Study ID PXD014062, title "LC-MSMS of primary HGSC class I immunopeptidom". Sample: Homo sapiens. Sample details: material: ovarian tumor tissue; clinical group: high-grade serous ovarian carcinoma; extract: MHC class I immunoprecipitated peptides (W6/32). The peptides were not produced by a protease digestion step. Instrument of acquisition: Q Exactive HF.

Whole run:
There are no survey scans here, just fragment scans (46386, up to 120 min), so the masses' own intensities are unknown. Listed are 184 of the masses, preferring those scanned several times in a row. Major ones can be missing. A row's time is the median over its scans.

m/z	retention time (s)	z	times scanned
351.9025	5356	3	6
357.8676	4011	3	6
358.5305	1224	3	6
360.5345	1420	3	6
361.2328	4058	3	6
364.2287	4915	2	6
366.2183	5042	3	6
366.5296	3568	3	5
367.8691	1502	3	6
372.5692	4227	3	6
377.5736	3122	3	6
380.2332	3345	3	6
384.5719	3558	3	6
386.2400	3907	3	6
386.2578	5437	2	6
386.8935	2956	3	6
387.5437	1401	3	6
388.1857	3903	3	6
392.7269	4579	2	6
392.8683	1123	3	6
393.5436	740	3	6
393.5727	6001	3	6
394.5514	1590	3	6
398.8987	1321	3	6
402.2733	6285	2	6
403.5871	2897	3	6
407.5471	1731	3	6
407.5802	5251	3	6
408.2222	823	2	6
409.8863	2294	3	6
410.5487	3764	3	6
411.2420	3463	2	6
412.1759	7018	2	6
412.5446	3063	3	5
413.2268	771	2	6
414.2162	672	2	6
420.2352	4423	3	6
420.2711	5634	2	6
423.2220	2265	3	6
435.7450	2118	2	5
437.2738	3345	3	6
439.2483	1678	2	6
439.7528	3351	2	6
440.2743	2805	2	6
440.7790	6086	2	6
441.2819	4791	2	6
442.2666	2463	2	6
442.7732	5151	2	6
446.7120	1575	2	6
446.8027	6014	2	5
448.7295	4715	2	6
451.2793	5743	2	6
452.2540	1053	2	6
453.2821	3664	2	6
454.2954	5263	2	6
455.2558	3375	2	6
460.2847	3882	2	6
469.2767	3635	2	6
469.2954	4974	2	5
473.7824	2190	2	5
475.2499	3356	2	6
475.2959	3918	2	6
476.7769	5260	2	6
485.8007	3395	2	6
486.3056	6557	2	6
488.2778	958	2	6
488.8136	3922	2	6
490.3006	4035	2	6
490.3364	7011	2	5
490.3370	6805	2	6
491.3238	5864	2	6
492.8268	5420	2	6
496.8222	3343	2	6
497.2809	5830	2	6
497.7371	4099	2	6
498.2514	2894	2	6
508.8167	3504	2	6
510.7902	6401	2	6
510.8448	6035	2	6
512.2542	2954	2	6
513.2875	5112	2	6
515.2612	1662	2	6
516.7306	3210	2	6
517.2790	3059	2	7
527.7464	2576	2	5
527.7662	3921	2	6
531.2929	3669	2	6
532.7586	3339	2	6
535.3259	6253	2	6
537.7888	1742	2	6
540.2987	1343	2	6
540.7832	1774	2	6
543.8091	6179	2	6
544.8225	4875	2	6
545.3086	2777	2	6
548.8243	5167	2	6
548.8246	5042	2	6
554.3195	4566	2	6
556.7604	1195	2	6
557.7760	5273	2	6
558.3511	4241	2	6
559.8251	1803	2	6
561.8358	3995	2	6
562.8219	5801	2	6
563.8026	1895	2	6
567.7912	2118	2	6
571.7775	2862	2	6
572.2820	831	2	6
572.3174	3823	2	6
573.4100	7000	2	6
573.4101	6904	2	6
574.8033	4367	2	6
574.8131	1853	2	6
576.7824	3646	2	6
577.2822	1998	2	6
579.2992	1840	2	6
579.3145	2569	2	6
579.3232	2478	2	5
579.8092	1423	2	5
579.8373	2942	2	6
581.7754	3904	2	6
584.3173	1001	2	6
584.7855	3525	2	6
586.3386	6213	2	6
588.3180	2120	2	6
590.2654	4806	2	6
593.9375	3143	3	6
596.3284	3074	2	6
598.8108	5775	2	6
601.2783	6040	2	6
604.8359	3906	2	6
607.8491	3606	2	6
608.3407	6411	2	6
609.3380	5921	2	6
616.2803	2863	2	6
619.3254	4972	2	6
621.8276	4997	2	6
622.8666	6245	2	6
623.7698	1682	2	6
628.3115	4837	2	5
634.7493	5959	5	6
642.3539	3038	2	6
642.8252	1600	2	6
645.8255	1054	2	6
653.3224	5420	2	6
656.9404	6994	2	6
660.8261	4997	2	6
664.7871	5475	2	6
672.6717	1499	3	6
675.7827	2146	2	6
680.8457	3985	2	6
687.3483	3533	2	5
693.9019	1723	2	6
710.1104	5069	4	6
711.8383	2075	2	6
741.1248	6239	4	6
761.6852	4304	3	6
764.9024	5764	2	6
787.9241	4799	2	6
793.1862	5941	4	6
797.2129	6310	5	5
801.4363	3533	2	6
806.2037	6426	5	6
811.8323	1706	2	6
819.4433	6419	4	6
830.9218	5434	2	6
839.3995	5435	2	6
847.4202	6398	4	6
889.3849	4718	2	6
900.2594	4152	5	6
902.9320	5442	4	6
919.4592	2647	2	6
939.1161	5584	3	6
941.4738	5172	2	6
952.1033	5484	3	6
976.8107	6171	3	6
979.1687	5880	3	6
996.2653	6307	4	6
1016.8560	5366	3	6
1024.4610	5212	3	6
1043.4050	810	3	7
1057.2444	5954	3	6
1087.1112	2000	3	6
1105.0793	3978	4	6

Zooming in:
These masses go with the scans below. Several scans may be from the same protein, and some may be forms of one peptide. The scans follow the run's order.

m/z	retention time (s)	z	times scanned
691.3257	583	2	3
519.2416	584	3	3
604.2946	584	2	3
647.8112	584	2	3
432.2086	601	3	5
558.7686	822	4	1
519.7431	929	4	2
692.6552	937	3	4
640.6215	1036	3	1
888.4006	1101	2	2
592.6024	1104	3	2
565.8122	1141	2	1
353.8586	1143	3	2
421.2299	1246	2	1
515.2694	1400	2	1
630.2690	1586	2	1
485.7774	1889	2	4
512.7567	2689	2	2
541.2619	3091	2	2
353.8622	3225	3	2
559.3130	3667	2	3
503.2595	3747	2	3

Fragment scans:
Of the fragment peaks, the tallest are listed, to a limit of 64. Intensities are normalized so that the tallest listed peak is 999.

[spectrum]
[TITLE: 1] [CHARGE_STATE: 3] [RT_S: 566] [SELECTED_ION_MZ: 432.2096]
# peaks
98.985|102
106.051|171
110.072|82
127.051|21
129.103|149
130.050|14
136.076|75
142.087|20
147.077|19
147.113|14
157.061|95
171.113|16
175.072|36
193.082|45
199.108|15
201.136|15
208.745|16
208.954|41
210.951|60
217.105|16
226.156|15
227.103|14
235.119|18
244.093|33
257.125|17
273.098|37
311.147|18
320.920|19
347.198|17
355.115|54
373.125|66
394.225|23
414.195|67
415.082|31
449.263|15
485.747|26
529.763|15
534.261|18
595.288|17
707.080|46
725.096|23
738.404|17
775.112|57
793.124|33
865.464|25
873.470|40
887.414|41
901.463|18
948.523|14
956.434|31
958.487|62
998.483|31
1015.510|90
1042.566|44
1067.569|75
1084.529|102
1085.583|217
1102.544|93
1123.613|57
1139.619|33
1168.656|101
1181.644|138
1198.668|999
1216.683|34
Peptide: KPRNQGGYGGSSS (confidence 0.99)
Matched peaks: y1 at 106.051, b11-18 at 1084.529, b11 at 1102.544, b10 at 1015.510, imm(Y) at 136.076, b9 at 958.487, y2 at 193.082, a8 at 873.470, y2-18 at 175.072, b10-17 at 998.483, b8 at 901.463, b7 at 738.404, b12^2 at 595.288, b2 at 226.156

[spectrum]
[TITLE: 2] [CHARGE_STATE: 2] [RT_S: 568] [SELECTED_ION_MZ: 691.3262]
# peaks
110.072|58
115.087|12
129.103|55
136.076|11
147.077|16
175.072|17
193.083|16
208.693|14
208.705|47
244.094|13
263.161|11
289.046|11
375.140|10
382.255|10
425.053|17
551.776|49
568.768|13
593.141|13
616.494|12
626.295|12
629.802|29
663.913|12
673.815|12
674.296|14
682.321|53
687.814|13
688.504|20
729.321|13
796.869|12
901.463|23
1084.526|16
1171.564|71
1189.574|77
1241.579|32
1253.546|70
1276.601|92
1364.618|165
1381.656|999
Compared with scan 1, the neutral mass is about 87.03 Da heavier. The peaks in common include that scan's b8 and y2. Shifted by that mass: scan 1's b11 to 1189.574 (b12 here).
Peptide: KPRNQGGYGGSSSS (confidence 0.90)
Matched peaks: b13 at 1276.601, b12 at 1189.574, b12-18 at 1171.564, y13 at 1253.546, precursor-18^2 at 682.321, b11^2 at 551.776, b13-18^2 at 629.802, b8 at 901.463, y2-18 at 175.072, b11-18 at 1084.526, y2 at 193.083, imm(Y) at 136.076, b3 at 382.255

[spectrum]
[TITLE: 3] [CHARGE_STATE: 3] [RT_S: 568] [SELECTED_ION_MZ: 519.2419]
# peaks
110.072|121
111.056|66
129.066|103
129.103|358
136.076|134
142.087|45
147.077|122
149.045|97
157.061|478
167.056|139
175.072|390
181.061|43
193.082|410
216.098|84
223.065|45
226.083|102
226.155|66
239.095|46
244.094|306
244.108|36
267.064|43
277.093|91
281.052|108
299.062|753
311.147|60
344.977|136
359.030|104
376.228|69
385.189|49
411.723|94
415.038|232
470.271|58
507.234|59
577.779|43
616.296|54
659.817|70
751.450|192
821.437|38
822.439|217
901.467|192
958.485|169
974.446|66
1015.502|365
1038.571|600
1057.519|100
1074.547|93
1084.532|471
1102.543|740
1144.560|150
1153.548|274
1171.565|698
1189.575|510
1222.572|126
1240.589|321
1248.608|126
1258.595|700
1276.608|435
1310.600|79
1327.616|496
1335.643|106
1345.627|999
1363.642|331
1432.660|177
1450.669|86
Relative to scan 2, the neutral mass is about 174.07 Da heavier. The peaks in common include that scan's b8, b12, b13 and y2.
Peptide: KPRNQGGYGGSSSSSS (confidence 0.99)
Matched peaks: b14-18 at 1345.627, b11 at 1102.543, b13-18 at 1258.595, b12-18 at 1171.565, b12 at 1189.575, b11-18 at 1084.532, b13 at 1276.608, y2 at 193.082, y2-18 at 175.072, b10 at 1015.502, b14 at 1363.642, b8 at 901.467, b15-18 at 1432.660, b9 at 958.485, imm(Y) at 136.076, a13 at 1248.608, a14 at 1335.643, a11 at 1074.547, b15 at 1450.669, b2 at 226.155

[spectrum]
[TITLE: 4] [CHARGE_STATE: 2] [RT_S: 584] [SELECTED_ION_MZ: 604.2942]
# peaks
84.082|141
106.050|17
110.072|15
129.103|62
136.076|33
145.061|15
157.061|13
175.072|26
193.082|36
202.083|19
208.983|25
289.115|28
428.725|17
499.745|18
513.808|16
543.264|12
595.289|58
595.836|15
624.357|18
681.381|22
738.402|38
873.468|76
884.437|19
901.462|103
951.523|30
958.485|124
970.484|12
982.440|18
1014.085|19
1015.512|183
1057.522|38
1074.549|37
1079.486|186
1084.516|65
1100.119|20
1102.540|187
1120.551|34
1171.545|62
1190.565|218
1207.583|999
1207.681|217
Relative to scan 1, this peptide measures about 87.03 Da lighter. Shared peaks include that scan's b7, b8, b9, b10, b11, y1 and y2.
Peptide: KPRNQGGYGGSS (confidence 0.99)
Matched peaks: precursor at 1207.583, b11 at 1102.540, y11 at 1079.486, b10 at 1015.512, imm(K-17) at 84.082, b9 at 958.485, b8 at 901.462, a8 at 873.468, b11-18 at 1084.516, precursor-18^2 at 595.289, b7 at 738.402, a11 at 1074.549, y2 at 193.082, imm(Y) at 136.076, y4-18 at 289.115, y2-18 at 175.072, b6 at 681.381, b8-17 at 884.437, int(GGS) at 202.083, y10 at 982.440, b10-17^2 at 499.745, b5 at 624.357, y1 at 106.050, b11-17^2 at 543.264

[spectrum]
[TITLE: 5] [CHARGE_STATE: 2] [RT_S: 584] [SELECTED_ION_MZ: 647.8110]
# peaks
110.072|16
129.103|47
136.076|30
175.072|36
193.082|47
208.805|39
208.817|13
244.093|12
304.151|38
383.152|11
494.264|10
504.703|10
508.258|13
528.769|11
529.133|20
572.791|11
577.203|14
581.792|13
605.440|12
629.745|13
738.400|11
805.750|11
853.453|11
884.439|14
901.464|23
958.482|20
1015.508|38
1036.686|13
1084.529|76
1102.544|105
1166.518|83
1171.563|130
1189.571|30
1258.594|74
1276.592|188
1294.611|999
Same neutral mass as scan 1, at another charge and at about the same time. Recurring here: that scan's b7, b8, b9, b10, b11 and y2.
Peptide: KPRNQGGYGGSSS (confidence 0.99)
Matched peaks: precursor at 1294.611, b12-18 at 1171.563, b11 at 1102.544, y12 at 1166.518, b11-18 at 1084.529, y2 at 193.082, b10 at 1015.508, y2-18 at 175.072, b12 at 1189.571, imm(Y) at 136.076, b8 at 901.464, b9 at 958.482, b8-17 at 884.439, b10^2 at 508.258, b7 at 738.400

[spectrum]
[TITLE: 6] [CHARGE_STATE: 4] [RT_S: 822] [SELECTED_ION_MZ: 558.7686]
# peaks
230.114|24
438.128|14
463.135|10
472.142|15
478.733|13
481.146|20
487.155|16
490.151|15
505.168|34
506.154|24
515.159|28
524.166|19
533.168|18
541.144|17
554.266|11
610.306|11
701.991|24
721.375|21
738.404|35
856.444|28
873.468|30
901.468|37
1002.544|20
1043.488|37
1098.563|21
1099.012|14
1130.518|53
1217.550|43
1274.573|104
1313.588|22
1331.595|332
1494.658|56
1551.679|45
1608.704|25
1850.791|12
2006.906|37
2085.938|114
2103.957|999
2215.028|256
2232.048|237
Against scan 2, this peptide measures about 850.41 Da heavier. Shared peaks include scan 2's b8. Shifted by that mass: that scan's y2 to 1043.488 (y10 here), y13 to 2103.957 (y21 here).
Peptide: KPRNQGGYGGSSSSSSYGSGRR (confidence 0.99)
Matched peaks: y21 at 2103.957, y14 at 1331.595, precursor at 2232.048, y21-18 at 2085.938, y13 at 1274.573, y15 at 1494.658, y11 at 1130.518, y16 at 1551.679, y12 at 1217.550, y10 at 1043.488, y20 at 2006.906, b8 at 901.468, b7 at 738.404, a8 at 873.468, y17 at 1608.704, y21^3 at 701.991, y14-18 at 1313.588, b7-17 at 721.375, y9^2 at 478.733, y19 at 1850.791, int(PRNQGG) at 610.306, precursor-18^4 at 554.266

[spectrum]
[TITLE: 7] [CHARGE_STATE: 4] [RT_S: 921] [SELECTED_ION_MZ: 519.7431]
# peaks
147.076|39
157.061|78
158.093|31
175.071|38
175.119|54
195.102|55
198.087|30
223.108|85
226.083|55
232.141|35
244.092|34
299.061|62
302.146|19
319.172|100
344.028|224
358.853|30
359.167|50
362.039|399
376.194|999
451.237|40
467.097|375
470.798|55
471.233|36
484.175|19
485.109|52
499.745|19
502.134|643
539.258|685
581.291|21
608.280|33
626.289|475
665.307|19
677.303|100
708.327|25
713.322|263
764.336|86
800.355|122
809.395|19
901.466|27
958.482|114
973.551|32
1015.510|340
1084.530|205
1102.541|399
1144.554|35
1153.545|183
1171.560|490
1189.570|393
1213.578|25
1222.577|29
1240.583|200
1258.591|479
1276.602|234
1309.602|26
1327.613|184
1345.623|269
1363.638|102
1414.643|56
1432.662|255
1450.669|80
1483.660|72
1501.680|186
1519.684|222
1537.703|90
Against scan 3, the neutral mass is about 520.24 Da heavier. The peaks in common include scan 3's b8, b9, b10, b11, b12, b13, b14 and b15. Shifted by that mass: scan 3's y2 to 713.322 (y7 here).
Peptide: KPRNQGGYGGSSSSSSYGSGR (confidence 0.99)
Matched peaks: y4 at 376.194, y5 at 539.258, b12-18 at 1171.560, b13-18 at 1258.591, y6 at 626.289, b11 at 1102.541, b12 at 1189.570, b10 at 1015.510, b14-18 at 1345.623, y7 at 713.322, b15-18 at 1432.662, b13 at 1276.602, b16-18 at 1519.684, b11-18 at 1084.530, y8 at 800.355, b9 at 958.482, b14 at 1363.638, y3 at 319.172, b16 at 1537.703, b15 at 1450.669, int(SS-18) at 157.061, y1 at 175.119, y4-17 at 359.167, b8^2 at 451.237, int(SS-28) at 147.076, int(SS) at 175.071, b9-17^2 at 471.233, y2 at 232.141, y6-18 at 608.280, y1-17 at 158.093, b8 at 901.466, b10-17^2 at 499.745, y3-17 at 302.146

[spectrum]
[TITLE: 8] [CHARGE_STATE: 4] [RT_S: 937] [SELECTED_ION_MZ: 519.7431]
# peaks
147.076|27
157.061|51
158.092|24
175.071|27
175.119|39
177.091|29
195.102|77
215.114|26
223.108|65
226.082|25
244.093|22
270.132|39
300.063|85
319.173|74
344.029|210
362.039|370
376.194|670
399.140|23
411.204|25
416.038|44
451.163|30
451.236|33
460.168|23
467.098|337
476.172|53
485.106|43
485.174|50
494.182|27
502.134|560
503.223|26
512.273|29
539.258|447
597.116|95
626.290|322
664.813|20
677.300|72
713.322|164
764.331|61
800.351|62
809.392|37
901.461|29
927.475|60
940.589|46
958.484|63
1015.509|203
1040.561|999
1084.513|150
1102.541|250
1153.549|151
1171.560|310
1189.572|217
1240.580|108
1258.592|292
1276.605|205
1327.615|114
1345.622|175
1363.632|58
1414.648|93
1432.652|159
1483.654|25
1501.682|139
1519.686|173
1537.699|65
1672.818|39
The same precursor as scan 7 and at about the same time. The peaks in common include that scan's b16, y1, y3, y4, y5, y6, y7 and y8.
Peptide: KPRNQGGYGGSSSSSSYGSGR (confidence 0.99)
Matched peaks: y4 at 376.194, y5 at 539.258, y6 at 626.290, b12-18 at 1171.560, b13-18 at 1258.592, b11 at 1102.541, b12 at 1189.572, b13 at 1276.605, b10 at 1015.509, b14-18 at 1345.622, b16-18 at 1519.686, y7 at 713.322, b15-18 at 1432.652, y3 at 319.173, b16 at 1537.699, b9 at 958.484, y8 at 800.351, b14 at 1363.632, int(SS-18) at 157.061, y5^2 at 270.132, y1 at 175.119, b8^2 at 451.236, b8 at 901.461, int(SS) at 175.071, int(SS-28) at 147.076, y2-17 at 215.114, y1-17 at 158.092

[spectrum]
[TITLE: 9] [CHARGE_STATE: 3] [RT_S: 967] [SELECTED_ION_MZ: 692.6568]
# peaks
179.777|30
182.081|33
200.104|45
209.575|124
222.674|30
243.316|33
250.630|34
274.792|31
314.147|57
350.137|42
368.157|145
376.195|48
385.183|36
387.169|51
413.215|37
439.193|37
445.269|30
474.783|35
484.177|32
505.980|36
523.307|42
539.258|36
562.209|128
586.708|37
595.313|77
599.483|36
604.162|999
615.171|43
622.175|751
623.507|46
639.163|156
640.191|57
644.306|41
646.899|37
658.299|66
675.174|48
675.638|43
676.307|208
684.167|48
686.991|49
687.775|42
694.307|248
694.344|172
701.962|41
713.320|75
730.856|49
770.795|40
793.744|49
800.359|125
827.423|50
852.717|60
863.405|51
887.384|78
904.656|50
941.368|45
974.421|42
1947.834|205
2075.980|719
Same neutral mass as scan 7, at another charge. Recurring here: that scan's y4, y5, y7 and y8.
Peptide: KPRNQGGYGGSSSSSSYGSGR (confidence 0.90)
Matched peaks: y20 at 1947.834, y8 at 800.359, y9 at 887.384, y7 at 713.320, precursor-17^3 at 686.991, y4 at 376.195, y10 at 974.421, y5 at 539.258

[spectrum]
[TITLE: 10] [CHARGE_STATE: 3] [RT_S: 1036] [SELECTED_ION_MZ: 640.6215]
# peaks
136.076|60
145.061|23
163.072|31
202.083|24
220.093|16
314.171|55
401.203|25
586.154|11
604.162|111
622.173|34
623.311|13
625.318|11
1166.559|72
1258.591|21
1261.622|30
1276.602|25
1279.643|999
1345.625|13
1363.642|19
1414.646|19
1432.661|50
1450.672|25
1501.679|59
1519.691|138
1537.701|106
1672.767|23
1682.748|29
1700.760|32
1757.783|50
Against scan 7, the neutral mass is about 156.10 Da lighter. The peaks in common include that scan's b13, b14, b15 and b16. Moved by the same mass: that scan's y3 to 163.072 (y2 here), y4 to 220.093 (y3 here).
Peptide: KPRNQGGYGGSSSSSSYGSG (confidence 0.90)
Matched peaks: b16-18 at 1519.691, b16 at 1537.701, imm(Y) at 136.076, b18 at 1757.783, b15-18 at 1432.661, b17 at 1700.760, y2 at 163.072, b17-18 at 1682.748, b15 at 1450.672, b13 at 1276.602, y3-18 at 202.083, y2-18 at 145.061, a17 at 1672.767, b13-18 at 1258.591, b14 at 1363.642, y3 at 220.093, b14-18 at 1345.625

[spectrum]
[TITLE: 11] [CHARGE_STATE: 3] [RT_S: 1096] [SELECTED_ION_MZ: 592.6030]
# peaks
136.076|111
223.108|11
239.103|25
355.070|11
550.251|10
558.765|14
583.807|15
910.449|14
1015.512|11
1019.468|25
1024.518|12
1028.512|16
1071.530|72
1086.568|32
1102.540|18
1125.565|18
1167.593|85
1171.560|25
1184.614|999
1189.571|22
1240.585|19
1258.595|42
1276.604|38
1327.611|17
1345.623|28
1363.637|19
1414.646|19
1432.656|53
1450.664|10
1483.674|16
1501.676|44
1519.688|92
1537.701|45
Compared with scan 10, this peptide measures about 144.06 Da lighter. Shared peaks include scan 10's b13, b14, b15 and b16.
Peptide: KPRNQGGYGGSSSSSSYG (confidence 0.90)
Matched peaks: imm(Y) at 136.076, b16-18 at 1519.688, b15-18 at 1432.656, b16 at 1537.701, b13-18 at 1258.595, b13 at 1276.604, b14-18 at 1345.623, y2 at 239.103, b12-18 at 1171.560, b12 at 1189.571, b14 at 1363.637, b11 at 1102.540, b10 at 1015.512, b15 at 1450.664

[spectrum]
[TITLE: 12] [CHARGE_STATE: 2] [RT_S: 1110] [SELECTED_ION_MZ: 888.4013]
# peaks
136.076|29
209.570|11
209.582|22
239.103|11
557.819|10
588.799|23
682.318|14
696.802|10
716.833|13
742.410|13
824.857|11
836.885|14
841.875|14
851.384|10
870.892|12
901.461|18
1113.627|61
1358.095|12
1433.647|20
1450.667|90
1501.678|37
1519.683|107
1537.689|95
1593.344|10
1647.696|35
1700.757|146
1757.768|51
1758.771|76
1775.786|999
The same neutral mass as scan 11, at another charge and at about the same time. Shared peaks include that scan's b15, b16 and y2.
Peptide: KPRNQGGYGGSSSSSSYG (confidence 0.90)
Matched peaks: precursor at 1775.786, b17 at 1700.757, b16-18 at 1519.683, b16 at 1537.689, b15 at 1450.667, y17 at 1647.696, imm(Y) at 136.076, b15-17 at 1433.647, b8 at 901.461, b17-18^2 at 841.875, b14^2 at 682.318, b15-18^2 at 716.833, y2 at 239.103

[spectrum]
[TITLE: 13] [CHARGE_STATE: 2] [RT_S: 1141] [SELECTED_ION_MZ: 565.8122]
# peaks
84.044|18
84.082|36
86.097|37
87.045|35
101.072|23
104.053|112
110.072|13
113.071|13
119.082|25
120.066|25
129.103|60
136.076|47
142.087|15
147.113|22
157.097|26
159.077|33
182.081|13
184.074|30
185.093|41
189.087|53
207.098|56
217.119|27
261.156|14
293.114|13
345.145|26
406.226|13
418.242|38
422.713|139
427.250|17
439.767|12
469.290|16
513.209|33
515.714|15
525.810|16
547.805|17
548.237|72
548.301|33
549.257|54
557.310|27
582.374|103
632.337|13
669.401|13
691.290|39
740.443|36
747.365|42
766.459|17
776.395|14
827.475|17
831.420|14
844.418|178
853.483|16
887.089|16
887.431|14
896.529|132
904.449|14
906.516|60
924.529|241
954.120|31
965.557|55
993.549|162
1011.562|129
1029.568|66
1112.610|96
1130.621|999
Peptide: SPRKLPSSAST (confidence 0.99)
Matched peaks: precursor at 1130.621, b9 at 924.529, b10-18 at 993.549, a9 at 896.529, b10 at 1011.562, b5 at 582.374, b9-18 at 906.516, y2 at 207.098, y6 at 549.257, y2-18 at 189.087, b2 at 185.093, b8-18^2 at 418.242, imm(L/I) at 86.097, imm(K-17) at 84.082, a2 at 157.097, y1 at 120.066, b8^2 at 427.250, b7 at 766.459, b4 at 469.290

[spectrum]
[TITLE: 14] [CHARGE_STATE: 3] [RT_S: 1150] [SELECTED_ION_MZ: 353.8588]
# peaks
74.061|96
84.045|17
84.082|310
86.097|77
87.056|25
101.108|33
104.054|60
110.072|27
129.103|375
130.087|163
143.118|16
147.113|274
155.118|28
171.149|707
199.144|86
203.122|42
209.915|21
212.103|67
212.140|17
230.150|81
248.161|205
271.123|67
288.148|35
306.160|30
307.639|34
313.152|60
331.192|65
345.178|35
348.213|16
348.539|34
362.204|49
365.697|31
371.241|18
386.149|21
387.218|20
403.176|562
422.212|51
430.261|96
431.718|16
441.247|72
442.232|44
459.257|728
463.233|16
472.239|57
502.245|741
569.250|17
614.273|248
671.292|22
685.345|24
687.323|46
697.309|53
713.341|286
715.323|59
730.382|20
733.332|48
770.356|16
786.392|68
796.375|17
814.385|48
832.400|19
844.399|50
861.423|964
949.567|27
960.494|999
Peptide: VVMRDPNTK (confidence 0.99)
Matched peaks: y8 at 960.494, y7 at 861.423, int(VMRD) at 502.245, y4 at 459.257, a2 at 171.149, int(MRD) at 403.176, y1-18 at 129.103, imm(K-17) at 84.082, y1 at 147.113, y2 at 248.161, y1-17 at 130.087, y1^2 at 74.061, b2 at 199.144, y2-18 at 230.150, y4-18 at 441.247, int(PN) at 212.103, imm(M) at 104.054, int(PNT) at 313.152, y8-17^2 at 472.239, y7-18^2 at 422.212, y7-17 at 844.399, y3 at 362.204, y4-17 at 442.232, y3-17 at 345.178, int(MR) at 288.148, imm(K) at 101.108, y6^2 at 365.697, imm(N) at 87.056, y6 at 730.382, int(VMR) at 387.218

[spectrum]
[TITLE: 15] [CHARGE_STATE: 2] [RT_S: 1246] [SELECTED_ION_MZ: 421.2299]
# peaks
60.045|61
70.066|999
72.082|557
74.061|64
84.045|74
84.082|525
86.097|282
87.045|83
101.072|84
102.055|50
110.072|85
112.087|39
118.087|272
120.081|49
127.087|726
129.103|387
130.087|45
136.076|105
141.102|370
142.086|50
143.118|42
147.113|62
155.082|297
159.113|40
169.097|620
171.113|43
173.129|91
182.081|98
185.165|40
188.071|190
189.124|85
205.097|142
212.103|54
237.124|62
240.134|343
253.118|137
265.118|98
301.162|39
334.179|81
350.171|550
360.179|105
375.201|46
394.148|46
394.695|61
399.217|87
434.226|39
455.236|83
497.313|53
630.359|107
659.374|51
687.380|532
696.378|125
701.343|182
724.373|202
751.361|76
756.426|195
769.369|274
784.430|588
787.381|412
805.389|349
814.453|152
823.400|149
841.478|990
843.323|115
Peptide: GPGSRPTAV (confidence 0.99)
Matched peaks: imm(P) at 70.066, a2 at 127.087, y8 at 784.430, imm(V) at 72.082, y7 at 687.380, b2 at 155.082, y1 at 118.087, b8 at 724.373, a8 at 696.378, y6 at 630.359, y2 at 189.124, b5 at 455.236, imm(T) at 74.061, imm(S) at 60.045, b3 at 212.103, y2-18 at 171.113, imm(R-17) at 112.087, int(GSR) at 301.162

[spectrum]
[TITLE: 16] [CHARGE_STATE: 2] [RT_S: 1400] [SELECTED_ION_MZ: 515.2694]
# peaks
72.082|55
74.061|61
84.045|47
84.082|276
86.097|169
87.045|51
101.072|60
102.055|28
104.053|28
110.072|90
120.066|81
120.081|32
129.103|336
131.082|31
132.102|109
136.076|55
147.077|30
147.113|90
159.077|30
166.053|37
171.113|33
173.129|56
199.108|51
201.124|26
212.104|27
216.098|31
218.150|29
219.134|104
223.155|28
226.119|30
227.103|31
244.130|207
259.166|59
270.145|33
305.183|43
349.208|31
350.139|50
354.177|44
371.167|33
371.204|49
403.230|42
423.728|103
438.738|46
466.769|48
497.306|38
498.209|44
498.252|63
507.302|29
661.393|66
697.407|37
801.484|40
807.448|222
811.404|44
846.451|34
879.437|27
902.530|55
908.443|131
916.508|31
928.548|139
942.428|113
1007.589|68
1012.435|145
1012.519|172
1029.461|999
Peptide: KQNPNTQSL (confidence 0.90)
Matched peaks: imm(K-17) at 84.082, imm(L/I) at 86.097, y1 at 132.102, y2 at 219.134, imm(T) at 74.061, imm(Q) at 101.072, b3 at 371.204, imm(Q-17) at 84.045, b3-17 at 354.177, b7 at 811.404, b4-17^2 at 226.119, y2-18 at 201.124

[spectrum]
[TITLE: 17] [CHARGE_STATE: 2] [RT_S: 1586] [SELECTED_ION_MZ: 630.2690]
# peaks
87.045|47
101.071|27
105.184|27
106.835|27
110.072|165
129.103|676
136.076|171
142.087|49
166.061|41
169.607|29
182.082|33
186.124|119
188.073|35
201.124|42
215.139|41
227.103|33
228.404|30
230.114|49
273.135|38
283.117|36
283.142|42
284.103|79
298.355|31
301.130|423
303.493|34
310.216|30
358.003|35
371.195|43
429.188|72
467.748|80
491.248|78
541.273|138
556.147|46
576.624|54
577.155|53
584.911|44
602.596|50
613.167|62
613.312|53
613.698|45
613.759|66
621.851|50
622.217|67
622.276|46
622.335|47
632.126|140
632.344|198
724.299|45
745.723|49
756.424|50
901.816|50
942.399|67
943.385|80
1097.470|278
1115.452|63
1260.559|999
Peptide: no reliable match

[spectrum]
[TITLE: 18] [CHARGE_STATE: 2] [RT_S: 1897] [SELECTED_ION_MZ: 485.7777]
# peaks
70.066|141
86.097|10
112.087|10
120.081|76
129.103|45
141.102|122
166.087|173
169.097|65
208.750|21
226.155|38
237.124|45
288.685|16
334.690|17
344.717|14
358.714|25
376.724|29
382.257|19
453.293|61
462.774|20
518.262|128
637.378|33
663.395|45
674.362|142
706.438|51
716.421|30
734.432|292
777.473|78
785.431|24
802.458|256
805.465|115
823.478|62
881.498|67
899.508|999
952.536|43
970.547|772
Peptide: APKRPPSAF (confidence 0.99)
Matched peaks: y8 at 899.508, precursor at 970.547, b7 at 734.432, y7 at 802.458, y1 at 166.087, y6 at 674.362, imm(P) at 70.066, y5 at 518.262, a2 at 141.102, b8 at 805.465, a8 at 777.473, imm(F) at 120.081, y8-18 at 881.498, b2 at 169.097, b4 at 453.293, a7 at 706.438, y2 at 237.124, int(PKRPPS) at 663.395, int(PK) at 226.155, b7-18 at 716.421, b7-18^2 at 358.714, y7-17 at 785.431, int(PKR) at 382.257, imm(R-17) at 112.087

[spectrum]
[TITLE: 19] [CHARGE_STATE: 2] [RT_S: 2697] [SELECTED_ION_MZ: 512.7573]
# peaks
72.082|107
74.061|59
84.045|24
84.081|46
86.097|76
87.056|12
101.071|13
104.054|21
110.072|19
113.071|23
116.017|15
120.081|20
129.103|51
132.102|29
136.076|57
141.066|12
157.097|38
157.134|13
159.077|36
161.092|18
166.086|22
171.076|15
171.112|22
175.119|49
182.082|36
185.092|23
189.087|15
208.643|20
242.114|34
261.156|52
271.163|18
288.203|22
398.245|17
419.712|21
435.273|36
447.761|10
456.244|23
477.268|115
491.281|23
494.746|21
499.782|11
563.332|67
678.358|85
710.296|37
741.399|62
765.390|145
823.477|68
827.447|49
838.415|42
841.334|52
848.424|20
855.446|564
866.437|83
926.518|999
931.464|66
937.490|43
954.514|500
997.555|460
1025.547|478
Peptide: GTTSDQFLR (confidence 0.90)
Matched peaks: y6 at 765.390, y5 at 678.358, y7 at 866.437, imm(L/I) at 86.097, y4 at 563.332, imm(T) at 74.061, y1 at 175.119, y3 at 435.273, b2 at 159.077, b3-18 at 242.114, imm(Q-17) at 84.045, y2 at 288.203, y7-18 at 848.424, imm(F) at 120.081, imm(Q) at 101.071, b2-18 at 141.066

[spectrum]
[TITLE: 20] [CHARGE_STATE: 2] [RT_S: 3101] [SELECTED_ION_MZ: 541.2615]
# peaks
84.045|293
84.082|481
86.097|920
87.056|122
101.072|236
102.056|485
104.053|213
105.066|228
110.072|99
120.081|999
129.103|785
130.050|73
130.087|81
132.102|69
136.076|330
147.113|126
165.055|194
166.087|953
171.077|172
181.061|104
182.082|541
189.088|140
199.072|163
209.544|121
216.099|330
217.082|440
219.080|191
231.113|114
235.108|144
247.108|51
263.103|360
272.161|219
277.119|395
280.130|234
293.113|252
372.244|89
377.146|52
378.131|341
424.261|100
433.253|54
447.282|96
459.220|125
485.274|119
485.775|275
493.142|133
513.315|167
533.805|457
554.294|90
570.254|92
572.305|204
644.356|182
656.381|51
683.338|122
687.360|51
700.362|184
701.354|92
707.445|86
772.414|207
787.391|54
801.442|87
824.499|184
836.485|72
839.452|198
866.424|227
Peptide: SQKDLQSEF (confidence 0.99)
Matched peaks: imm(F) at 120.081, y1 at 166.087, imm(L/I) at 86.097, imm(E) at 102.056, imm(K-17) at 84.082, y2-18 at 277.119, b2 at 216.099, imm(E-18) at 84.045, imm(Q) at 101.072, y7 at 866.424, b5 at 572.305, b6 at 700.362, b2-17 at 199.072, b4 at 459.220, b6-17 at 683.338, int(QKDL) at 485.274, b5-18 at 554.294, b7 at 787.391

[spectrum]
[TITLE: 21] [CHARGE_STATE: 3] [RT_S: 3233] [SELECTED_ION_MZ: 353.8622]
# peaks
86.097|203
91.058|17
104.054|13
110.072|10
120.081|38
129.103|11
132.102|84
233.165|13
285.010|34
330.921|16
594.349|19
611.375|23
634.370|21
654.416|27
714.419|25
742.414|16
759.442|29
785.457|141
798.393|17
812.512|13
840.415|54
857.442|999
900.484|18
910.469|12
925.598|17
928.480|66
Peptide: RQRLGMDAL (confidence 0.98)
Matched peaks: b7 at 857.442, imm(L/I) at 86.097, y1 at 132.102, b8 at 928.480, b7-17 at 840.415, a6 at 714.419, b5 at 611.375, b5-17 at 594.349, a8 at 900.484, b6 at 742.414, imm(M) at 104.054, b8-18 at 910.469

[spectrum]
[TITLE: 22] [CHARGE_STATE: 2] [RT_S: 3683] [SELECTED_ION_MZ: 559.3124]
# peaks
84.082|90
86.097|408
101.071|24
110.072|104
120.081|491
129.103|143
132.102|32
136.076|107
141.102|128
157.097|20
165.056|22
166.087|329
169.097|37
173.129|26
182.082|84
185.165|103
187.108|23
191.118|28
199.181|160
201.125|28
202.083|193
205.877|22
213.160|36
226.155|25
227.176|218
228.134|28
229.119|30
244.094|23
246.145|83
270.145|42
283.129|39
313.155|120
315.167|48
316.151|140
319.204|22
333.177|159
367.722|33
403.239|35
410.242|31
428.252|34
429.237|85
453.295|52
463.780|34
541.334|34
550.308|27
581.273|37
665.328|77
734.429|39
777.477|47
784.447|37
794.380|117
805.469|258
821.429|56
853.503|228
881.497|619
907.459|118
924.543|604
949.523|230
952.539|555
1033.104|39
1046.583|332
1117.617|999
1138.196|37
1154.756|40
Relative to scan 18, this peptide measures about 147.07 Da heavier. Recurring here: scan 18's b2, b4, b7, b8 and y1. Shifted by that mass: that scan's y5 to 665.328 (y6 here), y6 to 821.429 (y7 here), y7 to 949.523 (y8 here), y8 to 1046.583 (y9 here).
Peptide: APKRPPSAFF (confidence 0.99)
Matched peaks: precursor at 1117.617, a9 at 924.543, b9 at 952.539, imm(F) at 120.081, y9 at 1046.583, y1 at 166.087, b8 at 805.469, y8 at 949.523, a2 at 141.102, y2 at 313.155, imm(K-17) at 84.082, y6 at 665.328, y7 at 821.429, b4 at 453.295, a8 at 777.477, b7 at 734.429, b2 at 169.097, b8^2 at 403.239, b7^2 at 367.722, precursor-18^2 at 550.308

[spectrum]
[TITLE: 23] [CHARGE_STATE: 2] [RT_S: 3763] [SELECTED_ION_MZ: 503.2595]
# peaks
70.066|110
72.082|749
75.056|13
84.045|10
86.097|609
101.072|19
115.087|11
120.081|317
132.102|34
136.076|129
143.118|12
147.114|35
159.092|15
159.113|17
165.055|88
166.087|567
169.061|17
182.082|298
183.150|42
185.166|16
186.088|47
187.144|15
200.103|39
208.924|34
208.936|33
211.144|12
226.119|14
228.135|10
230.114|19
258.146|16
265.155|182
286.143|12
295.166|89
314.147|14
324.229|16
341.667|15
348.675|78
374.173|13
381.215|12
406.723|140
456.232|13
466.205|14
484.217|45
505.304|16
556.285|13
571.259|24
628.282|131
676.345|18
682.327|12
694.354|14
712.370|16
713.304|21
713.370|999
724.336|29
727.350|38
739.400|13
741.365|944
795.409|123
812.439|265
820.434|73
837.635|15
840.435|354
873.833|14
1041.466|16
Peptide: GQNRDGIVF (confidence 0.99)
Matched peaks: a7 at 713.370, b7 at 741.365, imm(V) at 72.082, imm(L/I) at 86.097, y1 at 166.087, b8 at 840.435, imm(F) at 120.081, a8 at 812.439, y2 at 265.155, b6 at 628.282, y7 at 820.434, b2 at 186.088, b7-17 at 724.336, b5 at 571.259, imm(Q) at 101.072, b2-17 at 169.061, b4 at 456.232, imm(Q-17) at 84.045

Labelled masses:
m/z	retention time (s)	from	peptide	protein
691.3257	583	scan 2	KPRNQGGYGGSSSS	HNRNPA1 (or a close relative)
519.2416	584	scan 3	KPRNQGGYGGSSSSSS	HNRNPA1 (or a close relative)
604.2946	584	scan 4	KPRNQGGYGGSS	HNRNPA1 (or a close relative)
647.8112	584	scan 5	KPRNQGGYGGSSS	HNRNPA1 (or a close relative)
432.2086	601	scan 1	KPRNQGGYGGSSS	HNRNPA1 (or a close relative)
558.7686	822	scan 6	KPRNQGGYGGSSSSSSYGSGRR	HNRNPA1 (or a close relative)
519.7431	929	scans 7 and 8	KPRNQGGYGGSSSSSSYGSGR	HNRNPA1 (or a close relative)
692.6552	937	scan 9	KPRNQGGYGGSSSSSSYGSGR	HNRNPA1 (or a close relative)
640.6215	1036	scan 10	KPRNQGGYGGSSSSSSYGSG	HNRNPA1 (or a close relative)
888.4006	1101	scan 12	KPRNQGGYGGSSSSSSYG	HNRNPA1 (or a close relative)
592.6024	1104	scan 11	KPRNQGGYGGSSSSSSYG	HNRNPA1 (or a close relative)
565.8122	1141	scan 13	SPRKLPSSAST	IRAK1
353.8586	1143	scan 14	VVMRDPNTK	HNRNPA1 (or a close relative)
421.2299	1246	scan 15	GPGSRPTAV	IRAK1
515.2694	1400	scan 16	KQNPNTQSL	DDX11L8 (or a close relative)
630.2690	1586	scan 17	no label	-
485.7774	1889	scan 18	APKRPPSAF	HMGB1 (or a close relative)
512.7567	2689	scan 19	GTTSDQFLR	PSMD1
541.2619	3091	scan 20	SQKDLQSEF	TNKS1BP1
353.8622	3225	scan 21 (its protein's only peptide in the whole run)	RQRLGMDAL	XBP1 (rests on one peptide)
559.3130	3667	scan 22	APKRPPSAFF	HMGB1 (or a close relative)
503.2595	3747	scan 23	GQNRDGIVF	N4BP2L2

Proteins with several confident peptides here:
- Scans 1, 2, 3, 4, 5, 6, 7, 8, 9, 10, 11, 12 and 14: 9 peptides of Heterogeneous nuclear ribonucleoprotein A1 (HNRNPA1, P09651). These scans cover residues 44-52 and 350-371 of its 372 residues. Each could also come from a close relative.
- Scans 13 and 15: 2 peptides of Interleukin-1 receptor-associated kinase 1 (IRAK1, P51617). These scans cover residues 131-141 and 634-642 of its 712 residues.
- Scans 18 and 22: 2 peptides of High mobility group protein B1 (HMGB1, P09429). These scans cover residues 94-103 of its 215 residues. Each could also come from a close relative.